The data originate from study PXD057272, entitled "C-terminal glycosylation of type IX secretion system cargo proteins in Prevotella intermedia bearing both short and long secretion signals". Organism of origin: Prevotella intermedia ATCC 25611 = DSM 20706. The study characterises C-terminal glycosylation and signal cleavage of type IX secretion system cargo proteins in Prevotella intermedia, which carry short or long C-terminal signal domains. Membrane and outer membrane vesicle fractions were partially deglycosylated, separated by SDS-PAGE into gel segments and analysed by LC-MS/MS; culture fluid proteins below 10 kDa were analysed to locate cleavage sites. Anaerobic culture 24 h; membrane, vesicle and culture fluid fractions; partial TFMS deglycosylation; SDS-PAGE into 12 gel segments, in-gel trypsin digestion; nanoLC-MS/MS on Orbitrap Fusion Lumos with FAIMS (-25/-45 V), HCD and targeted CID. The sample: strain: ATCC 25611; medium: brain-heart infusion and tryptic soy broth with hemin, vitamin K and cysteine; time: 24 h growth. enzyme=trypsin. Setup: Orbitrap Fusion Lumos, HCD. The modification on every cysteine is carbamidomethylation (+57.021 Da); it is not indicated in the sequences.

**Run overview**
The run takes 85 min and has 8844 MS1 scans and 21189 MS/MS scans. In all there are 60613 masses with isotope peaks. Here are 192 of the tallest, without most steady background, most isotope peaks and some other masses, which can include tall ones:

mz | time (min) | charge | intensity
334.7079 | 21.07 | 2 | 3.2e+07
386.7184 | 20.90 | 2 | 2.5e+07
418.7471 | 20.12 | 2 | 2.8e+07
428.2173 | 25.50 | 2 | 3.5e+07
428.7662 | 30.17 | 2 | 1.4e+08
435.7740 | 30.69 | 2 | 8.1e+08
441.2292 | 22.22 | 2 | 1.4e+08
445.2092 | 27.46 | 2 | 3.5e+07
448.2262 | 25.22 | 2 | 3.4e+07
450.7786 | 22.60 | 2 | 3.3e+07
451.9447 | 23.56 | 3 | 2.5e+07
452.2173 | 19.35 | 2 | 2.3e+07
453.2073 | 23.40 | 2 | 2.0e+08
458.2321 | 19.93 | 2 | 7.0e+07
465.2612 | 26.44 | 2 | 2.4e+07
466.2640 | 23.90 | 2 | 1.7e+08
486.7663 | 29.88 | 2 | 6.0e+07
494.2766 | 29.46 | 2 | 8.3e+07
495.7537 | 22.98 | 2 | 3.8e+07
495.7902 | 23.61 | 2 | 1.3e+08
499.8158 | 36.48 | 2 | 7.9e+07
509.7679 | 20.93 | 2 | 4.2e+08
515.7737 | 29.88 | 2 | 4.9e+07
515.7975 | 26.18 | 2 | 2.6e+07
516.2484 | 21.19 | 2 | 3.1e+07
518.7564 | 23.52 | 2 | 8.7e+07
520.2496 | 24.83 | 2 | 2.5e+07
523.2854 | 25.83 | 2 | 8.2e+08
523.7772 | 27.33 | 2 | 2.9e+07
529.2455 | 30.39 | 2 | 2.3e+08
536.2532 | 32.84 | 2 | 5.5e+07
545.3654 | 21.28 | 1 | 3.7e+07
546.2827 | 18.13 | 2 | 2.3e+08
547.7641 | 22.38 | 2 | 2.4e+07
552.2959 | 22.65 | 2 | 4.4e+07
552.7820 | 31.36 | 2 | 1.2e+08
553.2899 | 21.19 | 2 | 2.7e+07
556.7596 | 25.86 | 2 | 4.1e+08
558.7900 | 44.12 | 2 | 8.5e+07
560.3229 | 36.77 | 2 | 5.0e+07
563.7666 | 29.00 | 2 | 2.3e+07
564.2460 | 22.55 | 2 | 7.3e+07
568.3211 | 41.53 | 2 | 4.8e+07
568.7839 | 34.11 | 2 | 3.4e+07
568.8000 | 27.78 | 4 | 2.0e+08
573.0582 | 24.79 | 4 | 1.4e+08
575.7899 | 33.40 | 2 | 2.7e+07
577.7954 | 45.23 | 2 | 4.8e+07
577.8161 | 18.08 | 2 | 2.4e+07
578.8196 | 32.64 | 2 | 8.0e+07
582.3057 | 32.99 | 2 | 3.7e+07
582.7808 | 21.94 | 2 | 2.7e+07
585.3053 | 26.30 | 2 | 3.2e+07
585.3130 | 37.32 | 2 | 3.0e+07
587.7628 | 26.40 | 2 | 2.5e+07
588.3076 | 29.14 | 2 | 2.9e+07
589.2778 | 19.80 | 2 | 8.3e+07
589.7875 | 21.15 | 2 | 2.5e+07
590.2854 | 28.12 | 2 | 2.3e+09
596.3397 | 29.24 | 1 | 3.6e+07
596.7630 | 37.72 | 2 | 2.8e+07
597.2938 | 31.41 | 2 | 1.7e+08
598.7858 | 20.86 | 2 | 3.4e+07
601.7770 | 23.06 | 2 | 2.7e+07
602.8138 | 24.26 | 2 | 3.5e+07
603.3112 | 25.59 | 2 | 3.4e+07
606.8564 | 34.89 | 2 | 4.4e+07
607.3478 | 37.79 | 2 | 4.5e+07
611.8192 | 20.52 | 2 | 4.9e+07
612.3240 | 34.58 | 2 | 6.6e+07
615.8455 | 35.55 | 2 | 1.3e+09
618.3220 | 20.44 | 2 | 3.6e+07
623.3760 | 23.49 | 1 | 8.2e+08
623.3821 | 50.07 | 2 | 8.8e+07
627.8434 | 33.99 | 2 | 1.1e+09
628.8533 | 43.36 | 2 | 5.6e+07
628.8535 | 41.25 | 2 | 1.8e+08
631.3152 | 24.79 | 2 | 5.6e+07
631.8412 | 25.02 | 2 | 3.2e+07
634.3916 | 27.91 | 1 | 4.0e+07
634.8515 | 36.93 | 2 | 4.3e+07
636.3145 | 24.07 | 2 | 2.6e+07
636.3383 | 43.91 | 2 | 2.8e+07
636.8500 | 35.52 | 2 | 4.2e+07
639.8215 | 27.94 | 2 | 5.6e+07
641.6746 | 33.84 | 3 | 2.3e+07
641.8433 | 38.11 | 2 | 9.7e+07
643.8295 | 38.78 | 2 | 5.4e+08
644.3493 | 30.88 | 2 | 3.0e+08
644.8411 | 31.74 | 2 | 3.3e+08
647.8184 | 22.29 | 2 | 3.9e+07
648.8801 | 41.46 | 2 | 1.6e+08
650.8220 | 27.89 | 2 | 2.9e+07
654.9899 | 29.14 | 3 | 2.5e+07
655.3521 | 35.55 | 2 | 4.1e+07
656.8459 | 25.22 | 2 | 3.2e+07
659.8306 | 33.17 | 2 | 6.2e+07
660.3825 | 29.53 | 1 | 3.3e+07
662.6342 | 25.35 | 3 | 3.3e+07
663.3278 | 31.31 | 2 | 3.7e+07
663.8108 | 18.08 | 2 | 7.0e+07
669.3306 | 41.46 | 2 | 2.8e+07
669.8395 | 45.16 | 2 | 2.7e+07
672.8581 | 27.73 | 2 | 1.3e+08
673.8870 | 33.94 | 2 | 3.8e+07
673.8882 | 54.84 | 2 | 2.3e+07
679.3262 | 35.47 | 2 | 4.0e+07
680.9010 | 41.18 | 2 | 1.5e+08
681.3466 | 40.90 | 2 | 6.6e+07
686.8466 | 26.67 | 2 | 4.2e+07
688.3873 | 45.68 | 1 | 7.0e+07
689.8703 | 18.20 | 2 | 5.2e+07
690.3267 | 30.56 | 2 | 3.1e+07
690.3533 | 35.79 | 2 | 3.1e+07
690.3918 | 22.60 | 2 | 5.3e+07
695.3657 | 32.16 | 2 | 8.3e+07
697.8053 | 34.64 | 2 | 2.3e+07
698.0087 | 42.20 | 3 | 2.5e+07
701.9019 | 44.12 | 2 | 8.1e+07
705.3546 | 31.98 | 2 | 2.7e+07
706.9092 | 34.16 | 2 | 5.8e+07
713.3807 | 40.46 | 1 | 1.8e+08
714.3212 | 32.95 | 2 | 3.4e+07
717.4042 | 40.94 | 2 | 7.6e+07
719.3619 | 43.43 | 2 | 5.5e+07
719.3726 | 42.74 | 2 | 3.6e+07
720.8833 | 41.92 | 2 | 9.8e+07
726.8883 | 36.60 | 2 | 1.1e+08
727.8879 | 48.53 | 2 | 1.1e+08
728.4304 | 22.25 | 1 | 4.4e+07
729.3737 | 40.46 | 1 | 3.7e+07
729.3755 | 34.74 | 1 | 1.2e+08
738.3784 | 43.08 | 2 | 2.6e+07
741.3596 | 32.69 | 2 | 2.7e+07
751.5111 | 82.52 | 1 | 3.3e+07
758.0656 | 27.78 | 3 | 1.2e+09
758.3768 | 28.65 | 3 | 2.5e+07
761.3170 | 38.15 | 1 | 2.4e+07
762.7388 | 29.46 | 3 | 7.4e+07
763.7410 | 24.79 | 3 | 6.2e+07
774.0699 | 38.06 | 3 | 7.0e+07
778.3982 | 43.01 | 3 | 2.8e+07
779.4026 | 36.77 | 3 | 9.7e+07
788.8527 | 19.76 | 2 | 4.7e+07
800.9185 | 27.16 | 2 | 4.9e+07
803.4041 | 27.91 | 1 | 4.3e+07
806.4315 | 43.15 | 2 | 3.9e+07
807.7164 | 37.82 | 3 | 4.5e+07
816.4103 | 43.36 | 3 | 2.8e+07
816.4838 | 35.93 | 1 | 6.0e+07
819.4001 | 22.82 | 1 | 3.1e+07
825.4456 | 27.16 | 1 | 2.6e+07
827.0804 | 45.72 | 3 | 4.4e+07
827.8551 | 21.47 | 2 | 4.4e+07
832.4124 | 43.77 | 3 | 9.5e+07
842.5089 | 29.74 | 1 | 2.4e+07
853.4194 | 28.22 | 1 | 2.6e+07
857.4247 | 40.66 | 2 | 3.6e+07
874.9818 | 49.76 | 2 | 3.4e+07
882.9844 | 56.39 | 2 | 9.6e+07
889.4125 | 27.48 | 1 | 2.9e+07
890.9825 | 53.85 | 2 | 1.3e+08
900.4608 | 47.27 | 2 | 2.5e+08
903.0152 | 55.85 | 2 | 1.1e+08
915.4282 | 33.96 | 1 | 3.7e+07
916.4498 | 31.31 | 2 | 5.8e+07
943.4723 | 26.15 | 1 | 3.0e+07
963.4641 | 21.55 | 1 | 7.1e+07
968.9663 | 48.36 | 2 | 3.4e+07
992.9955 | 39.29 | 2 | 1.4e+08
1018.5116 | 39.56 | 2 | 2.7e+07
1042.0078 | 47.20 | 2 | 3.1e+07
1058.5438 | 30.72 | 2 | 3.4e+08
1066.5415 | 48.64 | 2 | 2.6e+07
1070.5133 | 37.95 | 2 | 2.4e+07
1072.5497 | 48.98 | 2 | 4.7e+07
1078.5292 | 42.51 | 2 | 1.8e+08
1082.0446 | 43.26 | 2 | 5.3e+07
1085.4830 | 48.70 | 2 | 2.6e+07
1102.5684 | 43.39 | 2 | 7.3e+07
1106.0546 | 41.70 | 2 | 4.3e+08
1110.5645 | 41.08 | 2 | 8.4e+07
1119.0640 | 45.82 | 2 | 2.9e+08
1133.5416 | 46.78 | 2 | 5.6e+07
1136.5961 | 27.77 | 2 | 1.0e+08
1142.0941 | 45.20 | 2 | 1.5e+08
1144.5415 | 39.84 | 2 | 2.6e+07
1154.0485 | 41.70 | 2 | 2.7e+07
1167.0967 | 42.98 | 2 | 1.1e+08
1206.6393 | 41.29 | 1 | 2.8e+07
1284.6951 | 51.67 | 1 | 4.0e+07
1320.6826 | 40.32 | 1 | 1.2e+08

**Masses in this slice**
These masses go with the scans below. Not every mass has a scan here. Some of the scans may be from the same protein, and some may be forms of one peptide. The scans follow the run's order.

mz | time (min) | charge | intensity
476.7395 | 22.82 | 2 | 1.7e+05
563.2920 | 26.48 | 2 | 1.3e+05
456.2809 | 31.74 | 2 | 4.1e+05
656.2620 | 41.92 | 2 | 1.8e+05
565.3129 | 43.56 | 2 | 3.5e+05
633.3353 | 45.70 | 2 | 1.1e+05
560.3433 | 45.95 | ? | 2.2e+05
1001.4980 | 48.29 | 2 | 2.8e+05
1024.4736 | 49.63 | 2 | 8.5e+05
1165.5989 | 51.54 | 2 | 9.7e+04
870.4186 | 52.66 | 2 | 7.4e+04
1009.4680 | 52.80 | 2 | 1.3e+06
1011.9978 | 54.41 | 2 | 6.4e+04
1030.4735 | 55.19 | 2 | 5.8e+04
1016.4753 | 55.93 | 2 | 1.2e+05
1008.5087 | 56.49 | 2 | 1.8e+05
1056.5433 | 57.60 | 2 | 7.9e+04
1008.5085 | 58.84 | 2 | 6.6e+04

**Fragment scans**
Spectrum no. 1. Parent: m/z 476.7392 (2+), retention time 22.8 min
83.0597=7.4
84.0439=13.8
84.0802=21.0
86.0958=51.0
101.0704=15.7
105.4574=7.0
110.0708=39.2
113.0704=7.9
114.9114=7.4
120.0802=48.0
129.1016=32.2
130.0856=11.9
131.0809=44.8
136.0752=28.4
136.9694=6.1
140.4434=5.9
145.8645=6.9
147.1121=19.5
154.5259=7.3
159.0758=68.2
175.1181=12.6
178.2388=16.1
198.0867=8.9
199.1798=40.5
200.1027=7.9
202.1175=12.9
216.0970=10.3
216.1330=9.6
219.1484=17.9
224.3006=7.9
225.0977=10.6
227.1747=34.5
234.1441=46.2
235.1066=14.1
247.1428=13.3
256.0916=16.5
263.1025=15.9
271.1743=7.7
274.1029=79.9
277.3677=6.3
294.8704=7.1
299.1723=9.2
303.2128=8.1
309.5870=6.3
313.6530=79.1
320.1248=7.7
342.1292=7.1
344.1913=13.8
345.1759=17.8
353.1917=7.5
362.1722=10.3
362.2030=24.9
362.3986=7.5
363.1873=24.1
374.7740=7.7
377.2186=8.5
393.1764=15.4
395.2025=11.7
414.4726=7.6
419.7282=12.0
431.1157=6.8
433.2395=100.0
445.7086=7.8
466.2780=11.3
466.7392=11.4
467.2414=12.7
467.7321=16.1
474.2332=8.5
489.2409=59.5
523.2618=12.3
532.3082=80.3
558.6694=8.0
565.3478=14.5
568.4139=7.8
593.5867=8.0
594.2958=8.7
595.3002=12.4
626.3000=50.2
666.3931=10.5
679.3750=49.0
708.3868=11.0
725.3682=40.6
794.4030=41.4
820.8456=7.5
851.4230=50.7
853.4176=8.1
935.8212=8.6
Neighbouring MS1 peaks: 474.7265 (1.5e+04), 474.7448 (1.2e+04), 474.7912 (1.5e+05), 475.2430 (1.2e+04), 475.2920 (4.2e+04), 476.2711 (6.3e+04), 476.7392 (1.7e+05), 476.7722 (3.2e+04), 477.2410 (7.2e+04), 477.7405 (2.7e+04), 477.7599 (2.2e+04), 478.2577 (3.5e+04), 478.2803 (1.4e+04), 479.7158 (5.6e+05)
Labelled peaks: Q-NH3 immonium at 84.0439, K-NH3 immonium at 84.0802, Q immonium at 101.0704, F immonium at 120.0802, y1-H2O at 129.1016, y1-NH3 at 130.0856, a2 at 131.0809, y1 at 147.1121, b2 at 159.0758, internal QS-H2O at 198.0867, internal AQ at 200.1027, internal QS at 216.0970, y2-H2O at 216.1330, internal FV-CO at 219.1484, y2 at 234.1441, internal DF-CO at 235.1066, internal FV at 247.1428, b3-H2O at 256.0916, internal DF at 263.1025, b3 at 274.1029, internal VAQ at 299.1723, internal GDF at 320.1248, y3-H2O at 344.1913, y3-NH3 at 345.1759, internal DFV at 362.1722, y3 at 362.2030, y4 at 433.2395, prec-H2O 2+ at 467.7321, y5 at 532.3082, y6 at 679.3750, y7 at 794.4030, y8 at 851.4230
Matches: {"TGDFVAQSK": 0.99}
Source protein: Por secretion system protein (CTM58_08000, A0A2M8TVR2)

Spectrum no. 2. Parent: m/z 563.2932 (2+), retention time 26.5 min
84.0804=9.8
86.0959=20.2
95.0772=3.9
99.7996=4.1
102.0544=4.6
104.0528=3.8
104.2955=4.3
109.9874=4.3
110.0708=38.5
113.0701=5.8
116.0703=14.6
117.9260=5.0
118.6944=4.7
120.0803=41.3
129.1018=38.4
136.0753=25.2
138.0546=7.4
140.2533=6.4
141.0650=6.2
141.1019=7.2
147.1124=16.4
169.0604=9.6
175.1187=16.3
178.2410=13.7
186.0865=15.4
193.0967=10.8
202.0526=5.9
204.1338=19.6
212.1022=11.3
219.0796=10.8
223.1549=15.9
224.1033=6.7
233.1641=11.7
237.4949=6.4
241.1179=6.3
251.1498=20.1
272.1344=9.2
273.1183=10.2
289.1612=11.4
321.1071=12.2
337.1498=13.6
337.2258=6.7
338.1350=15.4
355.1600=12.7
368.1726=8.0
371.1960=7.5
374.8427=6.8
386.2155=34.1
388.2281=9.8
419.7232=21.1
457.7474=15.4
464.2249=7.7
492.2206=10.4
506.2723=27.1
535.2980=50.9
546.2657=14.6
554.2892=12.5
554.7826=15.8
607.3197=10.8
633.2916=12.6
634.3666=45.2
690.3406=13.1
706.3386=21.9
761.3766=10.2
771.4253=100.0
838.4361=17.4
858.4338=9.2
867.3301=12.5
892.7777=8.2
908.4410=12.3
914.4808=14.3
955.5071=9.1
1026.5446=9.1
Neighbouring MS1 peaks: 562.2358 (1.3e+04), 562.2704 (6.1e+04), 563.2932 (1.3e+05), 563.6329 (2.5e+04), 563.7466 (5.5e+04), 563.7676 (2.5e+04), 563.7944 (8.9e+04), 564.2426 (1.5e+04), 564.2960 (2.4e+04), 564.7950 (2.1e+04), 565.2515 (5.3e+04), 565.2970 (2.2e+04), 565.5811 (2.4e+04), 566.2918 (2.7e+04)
Labelled peaks: H immonium at 110.0708, F immonium at 120.0803, y1 at 175.1187, b2 at 212.1022, internal PE(me) at 241.1179, y3-NH3 at 272.1344, y3 at 289.1612, b3-H2O at 337.1498, b3-NH3 at 338.1350, b3 at 355.1600, y7 2+ at 386.2155, y4 at 388.2281, y8 2+ at 457.7474, a4 at 464.2249, b4 at 492.2206, y9 2+ at 506.2723, y5 at 535.2980, prec-H2O 2+ at 554.2892, prec-NH3 2+ at 554.7826, y6 at 634.3666, y7 at 771.4253, y8 at 914.4808
Matches: {"NPE(me)HVFVGGR": 0.90}
Source protein: Por secretion system protein (CTM58_08000, A0A2M8TVR2)

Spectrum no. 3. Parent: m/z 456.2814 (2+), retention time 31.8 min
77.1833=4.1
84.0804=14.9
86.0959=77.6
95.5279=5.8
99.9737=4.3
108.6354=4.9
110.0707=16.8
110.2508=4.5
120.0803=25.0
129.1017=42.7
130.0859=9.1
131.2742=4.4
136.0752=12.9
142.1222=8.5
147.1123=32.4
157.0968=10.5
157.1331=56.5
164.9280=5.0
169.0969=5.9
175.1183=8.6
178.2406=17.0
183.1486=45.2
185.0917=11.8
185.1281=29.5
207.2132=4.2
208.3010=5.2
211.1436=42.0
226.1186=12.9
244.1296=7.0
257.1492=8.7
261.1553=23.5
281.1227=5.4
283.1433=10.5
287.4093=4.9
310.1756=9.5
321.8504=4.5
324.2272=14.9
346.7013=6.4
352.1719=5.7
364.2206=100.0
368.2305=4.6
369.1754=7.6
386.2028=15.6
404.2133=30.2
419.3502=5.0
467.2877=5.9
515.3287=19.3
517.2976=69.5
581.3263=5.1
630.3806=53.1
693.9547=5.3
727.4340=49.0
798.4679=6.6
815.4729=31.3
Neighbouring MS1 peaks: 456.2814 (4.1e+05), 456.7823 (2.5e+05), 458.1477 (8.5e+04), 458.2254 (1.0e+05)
Labelled peaks: K-NH3 immonium at 84.0804, L/I immonium at 86.0959, y1-H2O at 129.1017, y1-NH3 at 130.0859, y1 at 147.1123, a2 at 157.1331, internal AP at 169.0969, internal PL-CO at 183.1486, b2 at 185.1281, internal PL at 211.1436, y2-NH3 at 244.1296, internal IE(me) at 257.1492, y2 at 261.1553, internal PLI at 324.2272, y6 2+ at 364.2206, y3-H2O at 386.2028, y3 at 404.2133, internal PLIE(me) at 467.2877, y4 at 517.2976, internal PLIE(me)N at 581.3263, y5 at 630.3806, y6 at 727.4340, y7 at 798.4679
Matches: {"IAPLIE(me)NK": 0.90}
Source protein: Dipeptidyl-peptidase (PI172_1995, A0AAD1F7Y0)

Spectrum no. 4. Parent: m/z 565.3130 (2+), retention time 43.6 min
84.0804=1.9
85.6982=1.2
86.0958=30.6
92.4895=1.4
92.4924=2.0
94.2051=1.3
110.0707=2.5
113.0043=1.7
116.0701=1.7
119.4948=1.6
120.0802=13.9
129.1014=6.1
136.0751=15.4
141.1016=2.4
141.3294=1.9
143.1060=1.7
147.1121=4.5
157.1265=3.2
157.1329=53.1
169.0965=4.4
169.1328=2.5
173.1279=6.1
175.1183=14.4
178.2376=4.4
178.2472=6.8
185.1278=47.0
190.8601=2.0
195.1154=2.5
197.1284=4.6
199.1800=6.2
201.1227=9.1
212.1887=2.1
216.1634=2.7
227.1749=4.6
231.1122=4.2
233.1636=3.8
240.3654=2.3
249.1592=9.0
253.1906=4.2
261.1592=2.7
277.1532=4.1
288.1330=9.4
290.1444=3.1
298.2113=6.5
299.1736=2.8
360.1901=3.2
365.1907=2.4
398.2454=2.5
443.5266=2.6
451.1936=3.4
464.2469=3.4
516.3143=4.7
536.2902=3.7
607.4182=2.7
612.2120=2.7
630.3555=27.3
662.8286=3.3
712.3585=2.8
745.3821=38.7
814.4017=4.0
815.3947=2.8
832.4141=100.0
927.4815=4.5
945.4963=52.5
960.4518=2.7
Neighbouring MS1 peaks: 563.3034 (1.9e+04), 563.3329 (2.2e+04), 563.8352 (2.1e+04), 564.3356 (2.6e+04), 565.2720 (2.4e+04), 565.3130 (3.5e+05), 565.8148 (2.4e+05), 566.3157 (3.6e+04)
Labelled peaks: L/I immonium at 86.0958, a2 at 157.1329, internal LS-CO at 173.1279, y1 at 175.1183, b2 at 185.1278, internal LL-CO at 199.1800, internal LS at 201.1227, internal LL at 227.1749, y2 at 290.1444, b3 at 298.2113, y8-H2O 2+ at 464.2469, y4 at 516.3143, y5 at 630.3555, y6 at 745.3821, y7-H2O at 814.4017, y7 at 832.4141, y8-H2O at 927.4815, y8 at 945.4963
Matches: {"ALLSDNLLDR": 0.99}
Source protein: Por secretion system protein (CTM58_08000, A0A2M8TVR2)

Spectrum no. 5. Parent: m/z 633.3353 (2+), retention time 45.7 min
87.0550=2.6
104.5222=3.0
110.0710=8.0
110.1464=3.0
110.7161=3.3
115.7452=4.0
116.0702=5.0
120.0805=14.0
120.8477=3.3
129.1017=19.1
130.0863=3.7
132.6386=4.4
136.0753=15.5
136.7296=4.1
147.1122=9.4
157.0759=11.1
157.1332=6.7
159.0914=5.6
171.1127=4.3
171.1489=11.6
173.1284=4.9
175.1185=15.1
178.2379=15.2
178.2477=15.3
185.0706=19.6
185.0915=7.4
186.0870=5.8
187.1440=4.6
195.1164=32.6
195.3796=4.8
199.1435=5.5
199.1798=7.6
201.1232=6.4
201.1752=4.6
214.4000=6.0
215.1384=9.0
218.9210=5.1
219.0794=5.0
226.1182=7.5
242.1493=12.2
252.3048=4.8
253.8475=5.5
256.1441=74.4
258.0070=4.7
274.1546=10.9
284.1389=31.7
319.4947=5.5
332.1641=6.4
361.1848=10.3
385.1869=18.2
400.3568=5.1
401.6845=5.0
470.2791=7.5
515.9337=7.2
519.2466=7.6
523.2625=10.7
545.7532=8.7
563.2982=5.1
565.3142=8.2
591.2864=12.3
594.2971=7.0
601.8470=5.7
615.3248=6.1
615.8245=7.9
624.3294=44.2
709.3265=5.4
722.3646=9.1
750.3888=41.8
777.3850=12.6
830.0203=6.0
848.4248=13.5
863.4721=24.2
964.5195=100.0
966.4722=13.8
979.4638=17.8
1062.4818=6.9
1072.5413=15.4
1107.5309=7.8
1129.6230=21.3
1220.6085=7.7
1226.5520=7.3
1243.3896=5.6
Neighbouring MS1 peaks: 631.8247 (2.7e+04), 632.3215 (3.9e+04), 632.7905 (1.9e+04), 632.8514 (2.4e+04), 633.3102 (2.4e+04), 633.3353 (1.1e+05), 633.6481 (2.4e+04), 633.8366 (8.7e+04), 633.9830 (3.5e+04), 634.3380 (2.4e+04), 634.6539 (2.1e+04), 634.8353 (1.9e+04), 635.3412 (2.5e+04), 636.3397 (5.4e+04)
Labelled peaks: nothing assigned
Matches: none found

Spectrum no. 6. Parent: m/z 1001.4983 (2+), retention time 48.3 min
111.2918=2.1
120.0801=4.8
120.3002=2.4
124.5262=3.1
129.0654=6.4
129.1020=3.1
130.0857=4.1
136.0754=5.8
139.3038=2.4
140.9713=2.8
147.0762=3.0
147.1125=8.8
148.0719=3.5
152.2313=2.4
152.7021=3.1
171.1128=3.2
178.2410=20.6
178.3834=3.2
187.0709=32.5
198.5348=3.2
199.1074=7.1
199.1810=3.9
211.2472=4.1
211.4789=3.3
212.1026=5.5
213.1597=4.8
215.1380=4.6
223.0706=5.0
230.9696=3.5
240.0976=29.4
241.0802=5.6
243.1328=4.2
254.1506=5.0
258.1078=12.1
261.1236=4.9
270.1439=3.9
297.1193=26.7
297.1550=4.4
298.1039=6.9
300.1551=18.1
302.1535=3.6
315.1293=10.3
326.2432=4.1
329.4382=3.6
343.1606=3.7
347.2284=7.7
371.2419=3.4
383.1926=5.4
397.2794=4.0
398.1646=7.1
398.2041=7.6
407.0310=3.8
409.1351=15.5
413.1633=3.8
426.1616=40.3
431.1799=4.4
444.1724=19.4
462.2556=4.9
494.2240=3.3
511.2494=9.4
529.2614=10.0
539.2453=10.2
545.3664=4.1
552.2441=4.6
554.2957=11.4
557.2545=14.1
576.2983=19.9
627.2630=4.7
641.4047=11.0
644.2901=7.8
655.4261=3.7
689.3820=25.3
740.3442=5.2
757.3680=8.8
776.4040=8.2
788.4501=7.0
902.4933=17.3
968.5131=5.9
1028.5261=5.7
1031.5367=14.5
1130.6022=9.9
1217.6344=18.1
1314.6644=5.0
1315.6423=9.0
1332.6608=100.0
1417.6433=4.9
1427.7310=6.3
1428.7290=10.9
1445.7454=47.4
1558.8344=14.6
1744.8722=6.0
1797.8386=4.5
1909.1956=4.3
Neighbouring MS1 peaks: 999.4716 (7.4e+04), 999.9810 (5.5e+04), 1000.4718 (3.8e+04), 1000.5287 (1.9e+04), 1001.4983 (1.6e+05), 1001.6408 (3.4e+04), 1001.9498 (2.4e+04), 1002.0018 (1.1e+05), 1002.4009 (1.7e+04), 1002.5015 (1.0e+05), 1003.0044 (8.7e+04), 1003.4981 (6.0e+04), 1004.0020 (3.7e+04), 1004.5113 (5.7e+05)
Labelled peaks: y1-H2O at 129.1020, y1-NH3 at 130.0857, y1 at 147.1125, internal GE at 187.0709, internal VL at 213.1597, internal EI-CO at 215.1380, b2-H2O at 240.0976, b2-NH3 at 241.0802, internal EI at 243.1328, b2 at 258.1078, b3-H2O at 297.1193, b3-NH3 at 298.1039, internal GEI at 300.1551, b3 at 315.1293, internal VEN at 343.1606, y3 at 347.2284, b4-H2O at 426.1616, internal DSVE at 431.1799, b4 at 444.1724, y4 at 462.2556, a5 at 529.2614, b5-H2O at 539.2453, b5 at 557.2545, y5 at 576.2983, y6 at 689.3820, y7 at 788.4501, y8 at 902.4933, y9 at 1031.5367, y10 at 1130.6022, y11 at 1217.6344, y12-NH3 at 1315.6423, y12 at 1332.6608, y13-H2O at 1427.7310, y13-NH3 at 1428.7290, y13 at 1445.7454, y14 at 1558.8344
Matches: {"EQGEIIDSVENVLNDSIK": 0.99}
Source protein: Dipeptidyl-peptidase (PI172_1995, A0AAD1F7Y0)

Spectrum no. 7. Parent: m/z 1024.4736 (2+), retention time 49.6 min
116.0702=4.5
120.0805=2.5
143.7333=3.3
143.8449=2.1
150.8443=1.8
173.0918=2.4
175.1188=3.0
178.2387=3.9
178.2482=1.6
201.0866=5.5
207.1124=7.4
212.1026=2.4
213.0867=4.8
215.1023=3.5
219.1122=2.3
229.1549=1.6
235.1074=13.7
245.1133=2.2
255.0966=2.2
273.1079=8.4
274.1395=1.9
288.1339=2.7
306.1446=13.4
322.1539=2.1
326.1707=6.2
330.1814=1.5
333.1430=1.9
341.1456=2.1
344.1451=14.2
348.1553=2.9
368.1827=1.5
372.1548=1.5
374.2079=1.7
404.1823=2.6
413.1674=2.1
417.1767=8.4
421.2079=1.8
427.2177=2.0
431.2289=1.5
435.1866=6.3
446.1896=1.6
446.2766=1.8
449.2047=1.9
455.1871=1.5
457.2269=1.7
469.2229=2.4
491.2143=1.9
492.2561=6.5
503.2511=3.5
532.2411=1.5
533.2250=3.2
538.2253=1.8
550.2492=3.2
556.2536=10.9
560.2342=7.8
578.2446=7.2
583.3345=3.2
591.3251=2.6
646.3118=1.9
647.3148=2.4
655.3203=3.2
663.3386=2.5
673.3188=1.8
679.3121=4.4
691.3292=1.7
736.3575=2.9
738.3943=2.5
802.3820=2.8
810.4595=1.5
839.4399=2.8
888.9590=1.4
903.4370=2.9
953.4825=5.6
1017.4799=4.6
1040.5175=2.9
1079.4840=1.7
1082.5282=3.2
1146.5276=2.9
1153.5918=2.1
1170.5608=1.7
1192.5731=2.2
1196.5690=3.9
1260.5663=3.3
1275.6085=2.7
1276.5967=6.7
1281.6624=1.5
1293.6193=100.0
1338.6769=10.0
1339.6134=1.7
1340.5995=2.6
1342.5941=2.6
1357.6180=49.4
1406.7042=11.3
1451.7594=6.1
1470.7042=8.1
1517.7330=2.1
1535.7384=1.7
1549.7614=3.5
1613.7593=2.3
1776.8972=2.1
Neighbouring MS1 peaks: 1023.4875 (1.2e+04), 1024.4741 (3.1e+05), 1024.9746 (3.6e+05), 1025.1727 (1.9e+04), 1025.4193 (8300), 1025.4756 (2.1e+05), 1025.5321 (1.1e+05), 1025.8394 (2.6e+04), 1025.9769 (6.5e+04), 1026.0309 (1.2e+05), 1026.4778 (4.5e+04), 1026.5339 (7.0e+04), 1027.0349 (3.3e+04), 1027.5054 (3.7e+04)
Labelled peaks: F immonium at 120.0805, y1 at 175.1188, a2 at 207.1124, b2 at 235.1074, b3-H2O at 288.1339, b3 at 306.1446, y2 at 322.1539, internal PNE at 341.1456, internal AEE(me) at 344.1451, internal FAE at 348.1553, b4-H2O at 417.1767, b4 at 435.1866, internal PNEN at 455.1871, internal AEE(me)L at 457.2269, y3 at 469.2229, internal FAEE(me) at 491.2143, y4-CH4SO at 492.2561, a5 at 550.2492, y4 at 556.2536, b5-H2O at 560.2342, b5 at 578.2446, y5-CH4SO at 591.3251, y11-CH4SO 2+ at 647.3148, y5 at 655.3203, a6 at 663.3386, b6-H2O at 673.3188, y11 2+ at 679.3121, b6 at 691.3292, y6-CH4SO at 738.3943, y7-CH4SO at 839.4399, y7 at 903.4370, y8-CH4SO at 953.4825, y8 at 1017.4799, y9-CH4SO at 1082.5282, y9 at 1146.5276, y10-CH4SO at 1196.5690, y10 at 1260.5663, y11-CH4SO at 1293.6193, y11-H2O at 1339.6134, y11-NH3 at 1340.5995, y11 at 1357.6180, y12-CH4SO at 1406.7042, y12 at 1470.7042, y13-CH4SO at 1549.7614, y13 at 1613.7593
Matches: {"SFAEE(me)LPNENTFVSFM(ox)R": 0.90}
Source protein: Dipeptidyl-peptidase (PI172_1995, A0AAD1F7Y0)

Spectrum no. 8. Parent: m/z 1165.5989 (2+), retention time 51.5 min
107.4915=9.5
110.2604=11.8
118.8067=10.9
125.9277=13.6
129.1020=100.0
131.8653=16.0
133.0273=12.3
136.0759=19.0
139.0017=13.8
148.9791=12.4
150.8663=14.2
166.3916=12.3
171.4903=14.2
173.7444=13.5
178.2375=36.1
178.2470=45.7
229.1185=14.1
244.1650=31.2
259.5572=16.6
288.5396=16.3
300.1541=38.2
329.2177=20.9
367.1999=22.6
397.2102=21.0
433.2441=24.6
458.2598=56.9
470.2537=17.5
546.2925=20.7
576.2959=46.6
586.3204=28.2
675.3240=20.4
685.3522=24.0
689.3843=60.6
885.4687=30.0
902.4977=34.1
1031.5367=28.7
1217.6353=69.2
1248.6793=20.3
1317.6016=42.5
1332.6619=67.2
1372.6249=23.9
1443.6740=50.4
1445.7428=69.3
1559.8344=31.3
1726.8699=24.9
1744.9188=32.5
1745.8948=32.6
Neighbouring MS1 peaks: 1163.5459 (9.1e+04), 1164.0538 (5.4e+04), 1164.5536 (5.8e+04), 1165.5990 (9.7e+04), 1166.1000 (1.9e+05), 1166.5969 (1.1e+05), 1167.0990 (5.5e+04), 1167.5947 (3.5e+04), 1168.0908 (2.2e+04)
Against scan 6, this peptide measures about 328.20 Da heavier. Recurring here: that scan's y5, y6, y8, y9, y11, y12 and y13. Shifted by that mass: scan 6's b2 to 586.3204 (b5 here), b5 to 885.4687 (b8 here).
Labelled peaks: y1-H2O at 129.1020, internal ID at 229.1185, internal GEI at 300.1541, b3 at 329.2177, b4 at 458.2598, y5 at 576.2959, b5 at 586.3204, y6 at 689.3843, b8 at 885.4687, y8 at 902.4977, y9 at 1031.5367, y11 at 1217.6353, y12 at 1332.6619, y13 at 1445.7428, y16-H2O at 1726.8699, y16 at 1744.9188
Matches: {"SLKEQGEIIDSVENVLNDSIK": 0.90}
Source protein: Dipeptidyl-peptidase (PI172_1995, A0AAD1F7Y0)

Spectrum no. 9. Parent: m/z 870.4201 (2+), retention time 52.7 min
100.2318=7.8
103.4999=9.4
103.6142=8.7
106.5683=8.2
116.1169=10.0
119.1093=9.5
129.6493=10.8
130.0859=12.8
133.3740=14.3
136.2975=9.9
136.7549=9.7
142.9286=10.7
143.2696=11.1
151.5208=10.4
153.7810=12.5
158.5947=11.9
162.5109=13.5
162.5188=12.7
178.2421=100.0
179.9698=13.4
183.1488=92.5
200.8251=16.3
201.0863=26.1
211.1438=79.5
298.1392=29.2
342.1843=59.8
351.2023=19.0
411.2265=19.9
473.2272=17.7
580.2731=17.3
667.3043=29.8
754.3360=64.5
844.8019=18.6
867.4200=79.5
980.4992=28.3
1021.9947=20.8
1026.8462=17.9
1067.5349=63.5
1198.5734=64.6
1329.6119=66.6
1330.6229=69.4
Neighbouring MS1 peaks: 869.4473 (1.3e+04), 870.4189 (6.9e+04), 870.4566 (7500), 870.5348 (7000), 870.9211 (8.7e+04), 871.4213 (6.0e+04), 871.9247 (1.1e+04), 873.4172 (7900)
Labelled peaks: y1-NH3 at 130.0859, internal PI-CO at 183.1488, b2 at 201.0863, internal PI at 211.1438, b3 at 298.1392, internal PIM at 342.1843, y3 at 351.2023, b4 at 411.2265, internal PIMM at 473.2272, y5 at 580.2731, y6 at 667.3043, y7 at 754.3360, y8 at 867.4200, y9 at 980.4992, y10 at 1067.5349, y11 at 1198.5734, y12 at 1329.6119, y12 13C at 1330.6229
Matches: {"AEPIMMSLLSSNDFGK": 0.99}
Source protein: a variant or close relative of Dipeptidyl-peptidase (PI172_1995, A0AAD1F7Y0)

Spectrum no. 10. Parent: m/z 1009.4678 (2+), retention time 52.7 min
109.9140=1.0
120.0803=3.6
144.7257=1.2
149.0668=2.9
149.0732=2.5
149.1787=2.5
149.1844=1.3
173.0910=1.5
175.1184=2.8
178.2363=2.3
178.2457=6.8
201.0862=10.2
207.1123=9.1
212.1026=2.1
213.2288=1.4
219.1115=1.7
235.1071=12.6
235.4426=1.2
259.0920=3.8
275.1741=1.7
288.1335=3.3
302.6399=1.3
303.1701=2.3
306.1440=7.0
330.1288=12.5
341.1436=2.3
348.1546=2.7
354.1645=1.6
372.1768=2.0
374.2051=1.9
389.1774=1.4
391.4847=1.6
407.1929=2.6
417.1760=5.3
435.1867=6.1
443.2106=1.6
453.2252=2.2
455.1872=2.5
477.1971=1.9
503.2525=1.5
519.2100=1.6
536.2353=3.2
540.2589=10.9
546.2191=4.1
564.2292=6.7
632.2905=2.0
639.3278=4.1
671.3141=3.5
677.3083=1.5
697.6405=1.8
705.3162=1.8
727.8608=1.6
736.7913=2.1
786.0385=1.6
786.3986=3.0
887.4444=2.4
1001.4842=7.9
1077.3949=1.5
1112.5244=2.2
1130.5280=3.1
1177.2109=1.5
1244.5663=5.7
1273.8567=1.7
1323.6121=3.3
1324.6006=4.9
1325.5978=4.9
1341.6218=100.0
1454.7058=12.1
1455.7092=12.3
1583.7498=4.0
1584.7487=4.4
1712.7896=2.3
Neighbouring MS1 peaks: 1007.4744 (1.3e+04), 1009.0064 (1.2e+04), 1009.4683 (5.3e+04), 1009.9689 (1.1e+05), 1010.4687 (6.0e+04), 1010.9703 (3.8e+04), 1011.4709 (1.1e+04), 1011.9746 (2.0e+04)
Against scan 7, the neutral mass is about 30.01 Da lighter. Recurring here: scan 7's b2, b3, b4 and y1. Shifted by that mass: scan 7's y13 to 1583.7498.
Labelled peaks: F immonium at 120.0803, internal AE-CO at 173.0910, y1 at 175.1184, internal AE at 201.0862, a2 at 207.1123, internal PN at 212.1026, internal FA at 219.1115, b2 at 235.1071, internal EE at 259.0920, b3-H2O at 288.1335, b3 at 306.1440, internal AEE at 330.1288, internal PNE at 341.1436, internal FAE at 348.1546, internal EEL-H2O at 354.1645, internal EEL at 372.1768, a4 at 407.1929, b4-H2O at 417.1760, b4 at 435.1867, internal AEEL at 443.2106, y3 at 453.2252, internal PNEN at 455.1872, internal FAEE at 477.1971, a5 at 536.2353, y4 at 540.2589, b5-H2O at 546.2191, b5 at 564.2292, y5 at 639.3278, y11 2+ at 671.3141, b6 at 677.3083, y12 2+ at 727.8608, y6 at 786.3986, y7 at 887.4444, y8 at 1001.4842, y9-H2O at 1112.5244, y9 at 1130.5280, y10 at 1244.5663, y11-H2O at 1323.6121, y11-NH3 at 1324.6006, y11-NH3 13C at 1325.5978, y11 at 1341.6218, y12 at 1454.7058, y12 13C at 1455.7092, y13 at 1583.7498, y13 13C at 1584.7487, b15 at 1712.7896
Matches: {"SFAEELPNENTFVSFMR": 0.99}
Source protein: Dipeptidyl-peptidase (PI172_1995, A0AAD1F7Y0)

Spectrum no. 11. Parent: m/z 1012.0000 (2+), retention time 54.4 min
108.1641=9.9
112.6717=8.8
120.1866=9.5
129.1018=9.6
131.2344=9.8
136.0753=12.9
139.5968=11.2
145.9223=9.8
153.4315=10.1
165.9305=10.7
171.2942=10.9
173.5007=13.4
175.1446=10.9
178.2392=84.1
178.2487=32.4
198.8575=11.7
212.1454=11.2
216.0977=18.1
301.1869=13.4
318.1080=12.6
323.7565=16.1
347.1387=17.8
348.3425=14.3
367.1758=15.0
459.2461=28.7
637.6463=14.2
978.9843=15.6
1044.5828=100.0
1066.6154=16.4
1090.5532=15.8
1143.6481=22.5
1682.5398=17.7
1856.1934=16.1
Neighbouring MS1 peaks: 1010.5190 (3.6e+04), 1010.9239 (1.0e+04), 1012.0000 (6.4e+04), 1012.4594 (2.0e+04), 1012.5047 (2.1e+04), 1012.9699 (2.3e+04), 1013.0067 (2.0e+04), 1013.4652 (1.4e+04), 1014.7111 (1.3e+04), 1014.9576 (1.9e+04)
Labelled peaks: Y immonium at 136.0753, b3 at 318.1080, y9 at 1044.5828, y10 at 1143.6481
Matches: {"GMELGNDYVPIQGLVFDR": 0.60}
Source protein: Por secretion system protein (CTM58_08000, A0A2M8TVR2), if the peptide is right

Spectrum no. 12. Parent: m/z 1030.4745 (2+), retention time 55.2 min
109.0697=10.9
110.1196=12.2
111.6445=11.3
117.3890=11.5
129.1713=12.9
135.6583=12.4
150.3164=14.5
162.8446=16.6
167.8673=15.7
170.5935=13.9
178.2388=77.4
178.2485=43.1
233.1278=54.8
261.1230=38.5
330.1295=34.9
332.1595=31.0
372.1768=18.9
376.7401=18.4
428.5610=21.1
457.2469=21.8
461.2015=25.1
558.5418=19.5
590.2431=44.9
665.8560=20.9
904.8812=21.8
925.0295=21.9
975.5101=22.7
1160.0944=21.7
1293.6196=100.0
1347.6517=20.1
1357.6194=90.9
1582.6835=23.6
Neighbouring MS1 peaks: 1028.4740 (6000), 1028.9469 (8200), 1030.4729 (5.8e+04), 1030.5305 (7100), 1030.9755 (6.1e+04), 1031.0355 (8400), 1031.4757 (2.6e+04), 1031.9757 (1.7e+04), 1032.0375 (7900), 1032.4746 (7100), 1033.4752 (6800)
Labelled peaks: a2 at 233.1278, b2 at 261.1230, internal AEE at 330.1295, b3 at 332.1595, internal EEL at 372.1768, b4 at 461.2015, b5 at 590.2431, y11-CH4SO at 1293.6196, y11 at 1357.6194
Matches: {"(+26)-SFAEELPNENTFVSFM(ox)R": 0.35}
Source protein: Dipeptidyl-peptidase (PI172_1995, A0AAD1F7Y0), if the peptide is right

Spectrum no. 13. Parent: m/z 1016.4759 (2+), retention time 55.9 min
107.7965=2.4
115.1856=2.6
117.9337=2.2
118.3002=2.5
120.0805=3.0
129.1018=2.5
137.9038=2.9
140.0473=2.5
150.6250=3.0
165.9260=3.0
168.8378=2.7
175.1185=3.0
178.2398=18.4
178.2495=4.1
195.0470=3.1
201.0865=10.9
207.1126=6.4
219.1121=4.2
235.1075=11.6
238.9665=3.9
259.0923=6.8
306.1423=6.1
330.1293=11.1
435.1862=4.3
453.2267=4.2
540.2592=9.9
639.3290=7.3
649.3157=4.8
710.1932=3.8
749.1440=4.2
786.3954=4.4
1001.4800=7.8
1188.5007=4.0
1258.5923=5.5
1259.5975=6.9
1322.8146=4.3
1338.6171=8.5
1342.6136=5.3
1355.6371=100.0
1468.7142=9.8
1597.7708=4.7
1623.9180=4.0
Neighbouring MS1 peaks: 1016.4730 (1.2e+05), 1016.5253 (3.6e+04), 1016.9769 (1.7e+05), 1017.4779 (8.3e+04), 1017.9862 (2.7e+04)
Relative to scan 10, this peptide measures about 14.02 Da heavier. Recurring here: scan 10's b3, b4, y1, y3, y4, y5, y6 and y8. Moved by the same mass: that scan's y10 to 1258.5923, y11 to 1355.6371, y12 to 1468.7142, y13 to 1597.7708.
Labelled peaks: F immonium at 120.0805, y1 at 175.1185, internal AE at 201.0865, a2 at 207.1126, internal FA at 219.1121, b2 at 235.1075, internal EE at 259.0923, b3 at 306.1423, internal AEE at 330.1293, b4 at 435.1862, y3 at 453.2267, y4 at 540.2592, y5 at 639.3290, y6 at 786.3954, y8 at 1001.4800, y10 at 1258.5923, y10 13C at 1259.5975, y11-NH3 at 1338.6171, y11 at 1355.6371, y12 at 1468.7142, y13 at 1597.7708
Matches: {"SFAEELPNE(me)NTFVSFMR": 0.85}
Source protein: Dipeptidyl-peptidase (PI172_1995, A0AAD1F7Y0)

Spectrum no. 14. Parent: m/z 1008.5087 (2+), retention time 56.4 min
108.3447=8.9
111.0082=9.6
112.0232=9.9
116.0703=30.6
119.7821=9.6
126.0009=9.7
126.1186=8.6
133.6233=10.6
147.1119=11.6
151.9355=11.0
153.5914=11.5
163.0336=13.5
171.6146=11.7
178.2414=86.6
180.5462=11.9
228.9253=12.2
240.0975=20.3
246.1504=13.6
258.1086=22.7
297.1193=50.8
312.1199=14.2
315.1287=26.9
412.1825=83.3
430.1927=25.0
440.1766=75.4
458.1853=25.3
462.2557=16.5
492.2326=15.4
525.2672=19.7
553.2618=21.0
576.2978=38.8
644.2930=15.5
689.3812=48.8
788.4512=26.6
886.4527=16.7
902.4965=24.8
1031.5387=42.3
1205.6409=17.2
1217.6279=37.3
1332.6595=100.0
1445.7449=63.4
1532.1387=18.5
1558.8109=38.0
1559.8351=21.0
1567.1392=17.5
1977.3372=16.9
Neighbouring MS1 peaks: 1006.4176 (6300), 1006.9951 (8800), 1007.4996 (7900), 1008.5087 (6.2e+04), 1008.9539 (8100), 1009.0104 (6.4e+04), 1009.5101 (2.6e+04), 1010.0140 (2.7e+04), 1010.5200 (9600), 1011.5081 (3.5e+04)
Labelled peaks: y1 at 147.1119, b2-H2O at 240.0975, b2 at 258.1086, b3-H2O at 297.1193, b3 at 315.1287, internal LNDS at 430.1927, y4 at 462.2557, y5 at 576.2978, y6 at 689.3812, y7 at 788.4512, y8 at 902.4965, y9 at 1031.5387
Matches: {"EQGEIIDSIENVLNDSIK": 0.99}
Source protein: a variant or close relative of Dipeptidyl-peptidase (PI172_1995, A0AAD1F7Y0)

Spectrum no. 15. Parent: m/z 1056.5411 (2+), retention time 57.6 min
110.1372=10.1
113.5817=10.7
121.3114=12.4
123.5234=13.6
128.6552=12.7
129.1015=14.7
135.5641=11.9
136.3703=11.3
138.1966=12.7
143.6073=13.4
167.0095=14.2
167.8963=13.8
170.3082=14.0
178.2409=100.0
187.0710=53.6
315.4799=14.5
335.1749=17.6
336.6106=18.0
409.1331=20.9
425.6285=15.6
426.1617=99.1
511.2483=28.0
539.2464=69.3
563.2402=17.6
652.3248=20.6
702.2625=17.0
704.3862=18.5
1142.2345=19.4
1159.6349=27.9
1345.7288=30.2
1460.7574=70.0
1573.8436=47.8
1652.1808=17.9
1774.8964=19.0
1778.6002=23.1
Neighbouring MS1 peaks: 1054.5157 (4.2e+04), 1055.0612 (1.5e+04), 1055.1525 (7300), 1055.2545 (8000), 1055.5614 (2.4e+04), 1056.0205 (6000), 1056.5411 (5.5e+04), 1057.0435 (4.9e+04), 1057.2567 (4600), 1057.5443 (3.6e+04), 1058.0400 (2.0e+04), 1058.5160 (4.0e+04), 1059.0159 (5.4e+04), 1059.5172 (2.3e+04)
Labelled peaks: y1-H2O at 129.1015, internal GE at 187.0710, b4-NH3 at 409.1331, b4 at 426.1617, a5 at 511.2483, b5 at 539.2464, b6 at 652.3248, y6 at 704.3862, y10 at 1159.6349, y12 at 1345.7288, y13 at 1460.7574, y14 at 1573.8436
Matches: {"(pyro)-EQGEIIDSVENVLNDSIKK": 0.40}
Source protein: Dipeptidyl-peptidase (PI172_1995, A0AAD1F7Y0), if the peptide is right

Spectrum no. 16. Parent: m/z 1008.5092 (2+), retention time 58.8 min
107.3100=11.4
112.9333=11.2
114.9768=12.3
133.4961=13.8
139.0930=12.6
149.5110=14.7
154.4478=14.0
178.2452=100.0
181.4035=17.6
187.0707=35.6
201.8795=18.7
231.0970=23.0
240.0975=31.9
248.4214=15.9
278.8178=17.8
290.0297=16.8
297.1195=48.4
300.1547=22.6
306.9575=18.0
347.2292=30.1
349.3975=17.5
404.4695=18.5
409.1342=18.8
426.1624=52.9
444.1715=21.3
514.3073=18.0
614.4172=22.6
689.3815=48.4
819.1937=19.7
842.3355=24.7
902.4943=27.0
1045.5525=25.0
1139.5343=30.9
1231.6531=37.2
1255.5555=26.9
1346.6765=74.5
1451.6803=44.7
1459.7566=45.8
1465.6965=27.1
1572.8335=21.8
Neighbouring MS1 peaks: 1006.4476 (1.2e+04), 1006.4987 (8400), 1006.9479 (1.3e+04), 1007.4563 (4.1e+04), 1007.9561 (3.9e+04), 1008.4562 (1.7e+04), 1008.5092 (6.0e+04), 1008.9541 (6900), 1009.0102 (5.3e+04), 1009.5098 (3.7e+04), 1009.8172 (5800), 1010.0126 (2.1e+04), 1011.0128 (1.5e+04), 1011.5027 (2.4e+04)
Labelled peaks: b2-H2O at 240.0975, b3-H2O at 297.1195, internal GEI at 300.1547, y3 at 347.2292, b4-H2O at 426.1624, b4 at 444.1715, y6 at 689.3815, y8 at 902.4943, y11 at 1231.6531, y12 at 1346.6765, y13 at 1459.7566, y14 at 1572.8335
Matches: {"EQGEIIDSIENVLNDSIK": 0.90}
Source protein: a variant or close relative of Dipeptidyl-peptidase (PI172_1995, A0AAD1F7Y0)

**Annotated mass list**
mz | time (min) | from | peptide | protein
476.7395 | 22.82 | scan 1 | TGDFVAQSK | Por secretion system protein (A0A2M8TVR2)
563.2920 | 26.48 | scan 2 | NPE(me)HVFVGGR | Por secretion system protein (A0A2M8TVR2)
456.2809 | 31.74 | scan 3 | IAPLIE(me)NK | Dipeptidyl-peptidase (A0AAD1F7Y0)
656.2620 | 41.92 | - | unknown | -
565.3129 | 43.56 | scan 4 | ALLSDNLLDR | Por secretion system protein (A0A2M8TVR2)
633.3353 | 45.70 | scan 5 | unknown | -
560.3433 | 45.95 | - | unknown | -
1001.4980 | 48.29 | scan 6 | EQGEIIDSVENVLNDSIK | Dipeptidyl-peptidase (A0AAD1F7Y0)
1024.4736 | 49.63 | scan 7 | SFAEE(me)LPNENTFVSFM(ox)R | Dipeptidyl-peptidase (A0AAD1F7Y0)
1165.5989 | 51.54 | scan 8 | SLKEQGEIIDSVENVLNDSIK | Dipeptidyl-peptidase (A0AAD1F7Y0)
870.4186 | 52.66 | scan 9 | AEPIMMSLLSSNDFGK | a variant or close relative of Dipeptidyl-peptidase (A0AAD1F7Y0)
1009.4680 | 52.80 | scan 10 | SFAEELPNENTFVSFMR | Dipeptidyl-peptidase (A0AAD1F7Y0)
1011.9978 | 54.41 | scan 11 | GMELGNDYVPIQGLVFDR (uncertain) | Por secretion system protein (A0A2M8TVR2), if the peptide is right
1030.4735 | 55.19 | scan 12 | (+26)-SFAEELPNENTFVSFM(ox)R (only a guess) | Dipeptidyl-peptidase (A0AAD1F7Y0), if the peptide is right
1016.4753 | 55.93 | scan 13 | SFAEELPNE(me)NTFVSFMR | Dipeptidyl-peptidase (A0AAD1F7Y0)
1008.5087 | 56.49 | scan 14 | EQGEIIDSIENVLNDSIK | a variant or close relative of Dipeptidyl-peptidase (A0AAD1F7Y0)
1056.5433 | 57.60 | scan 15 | (pyro)-EQGEIIDSVENVLNDSIKK (only a guess) | Dipeptidyl-peptidase (A0AAD1F7Y0), if the peptide is right
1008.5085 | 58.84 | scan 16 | EQGEIIDSIENVLNDSIK | a variant or close relative of Dipeptidyl-peptidase (A0AAD1F7Y0)

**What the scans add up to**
- Scans 1, 2 and 4: 3 peptides of Por secretion system protein (CTM58_08000, A0A2M8TVR2). These scans cover residues 187-196, 202-210 and 298-307 of its 675 residues. Scan 11 may belong here too.
- Scans 3, 6, 7, 8, 9, 10, 13, 14 and 16: 6 peptides of Dipeptidyl-peptidase (PI172_1995, A0AAD1F7Y0) or of its close relatives. Scans 12 and 15 may belong here too.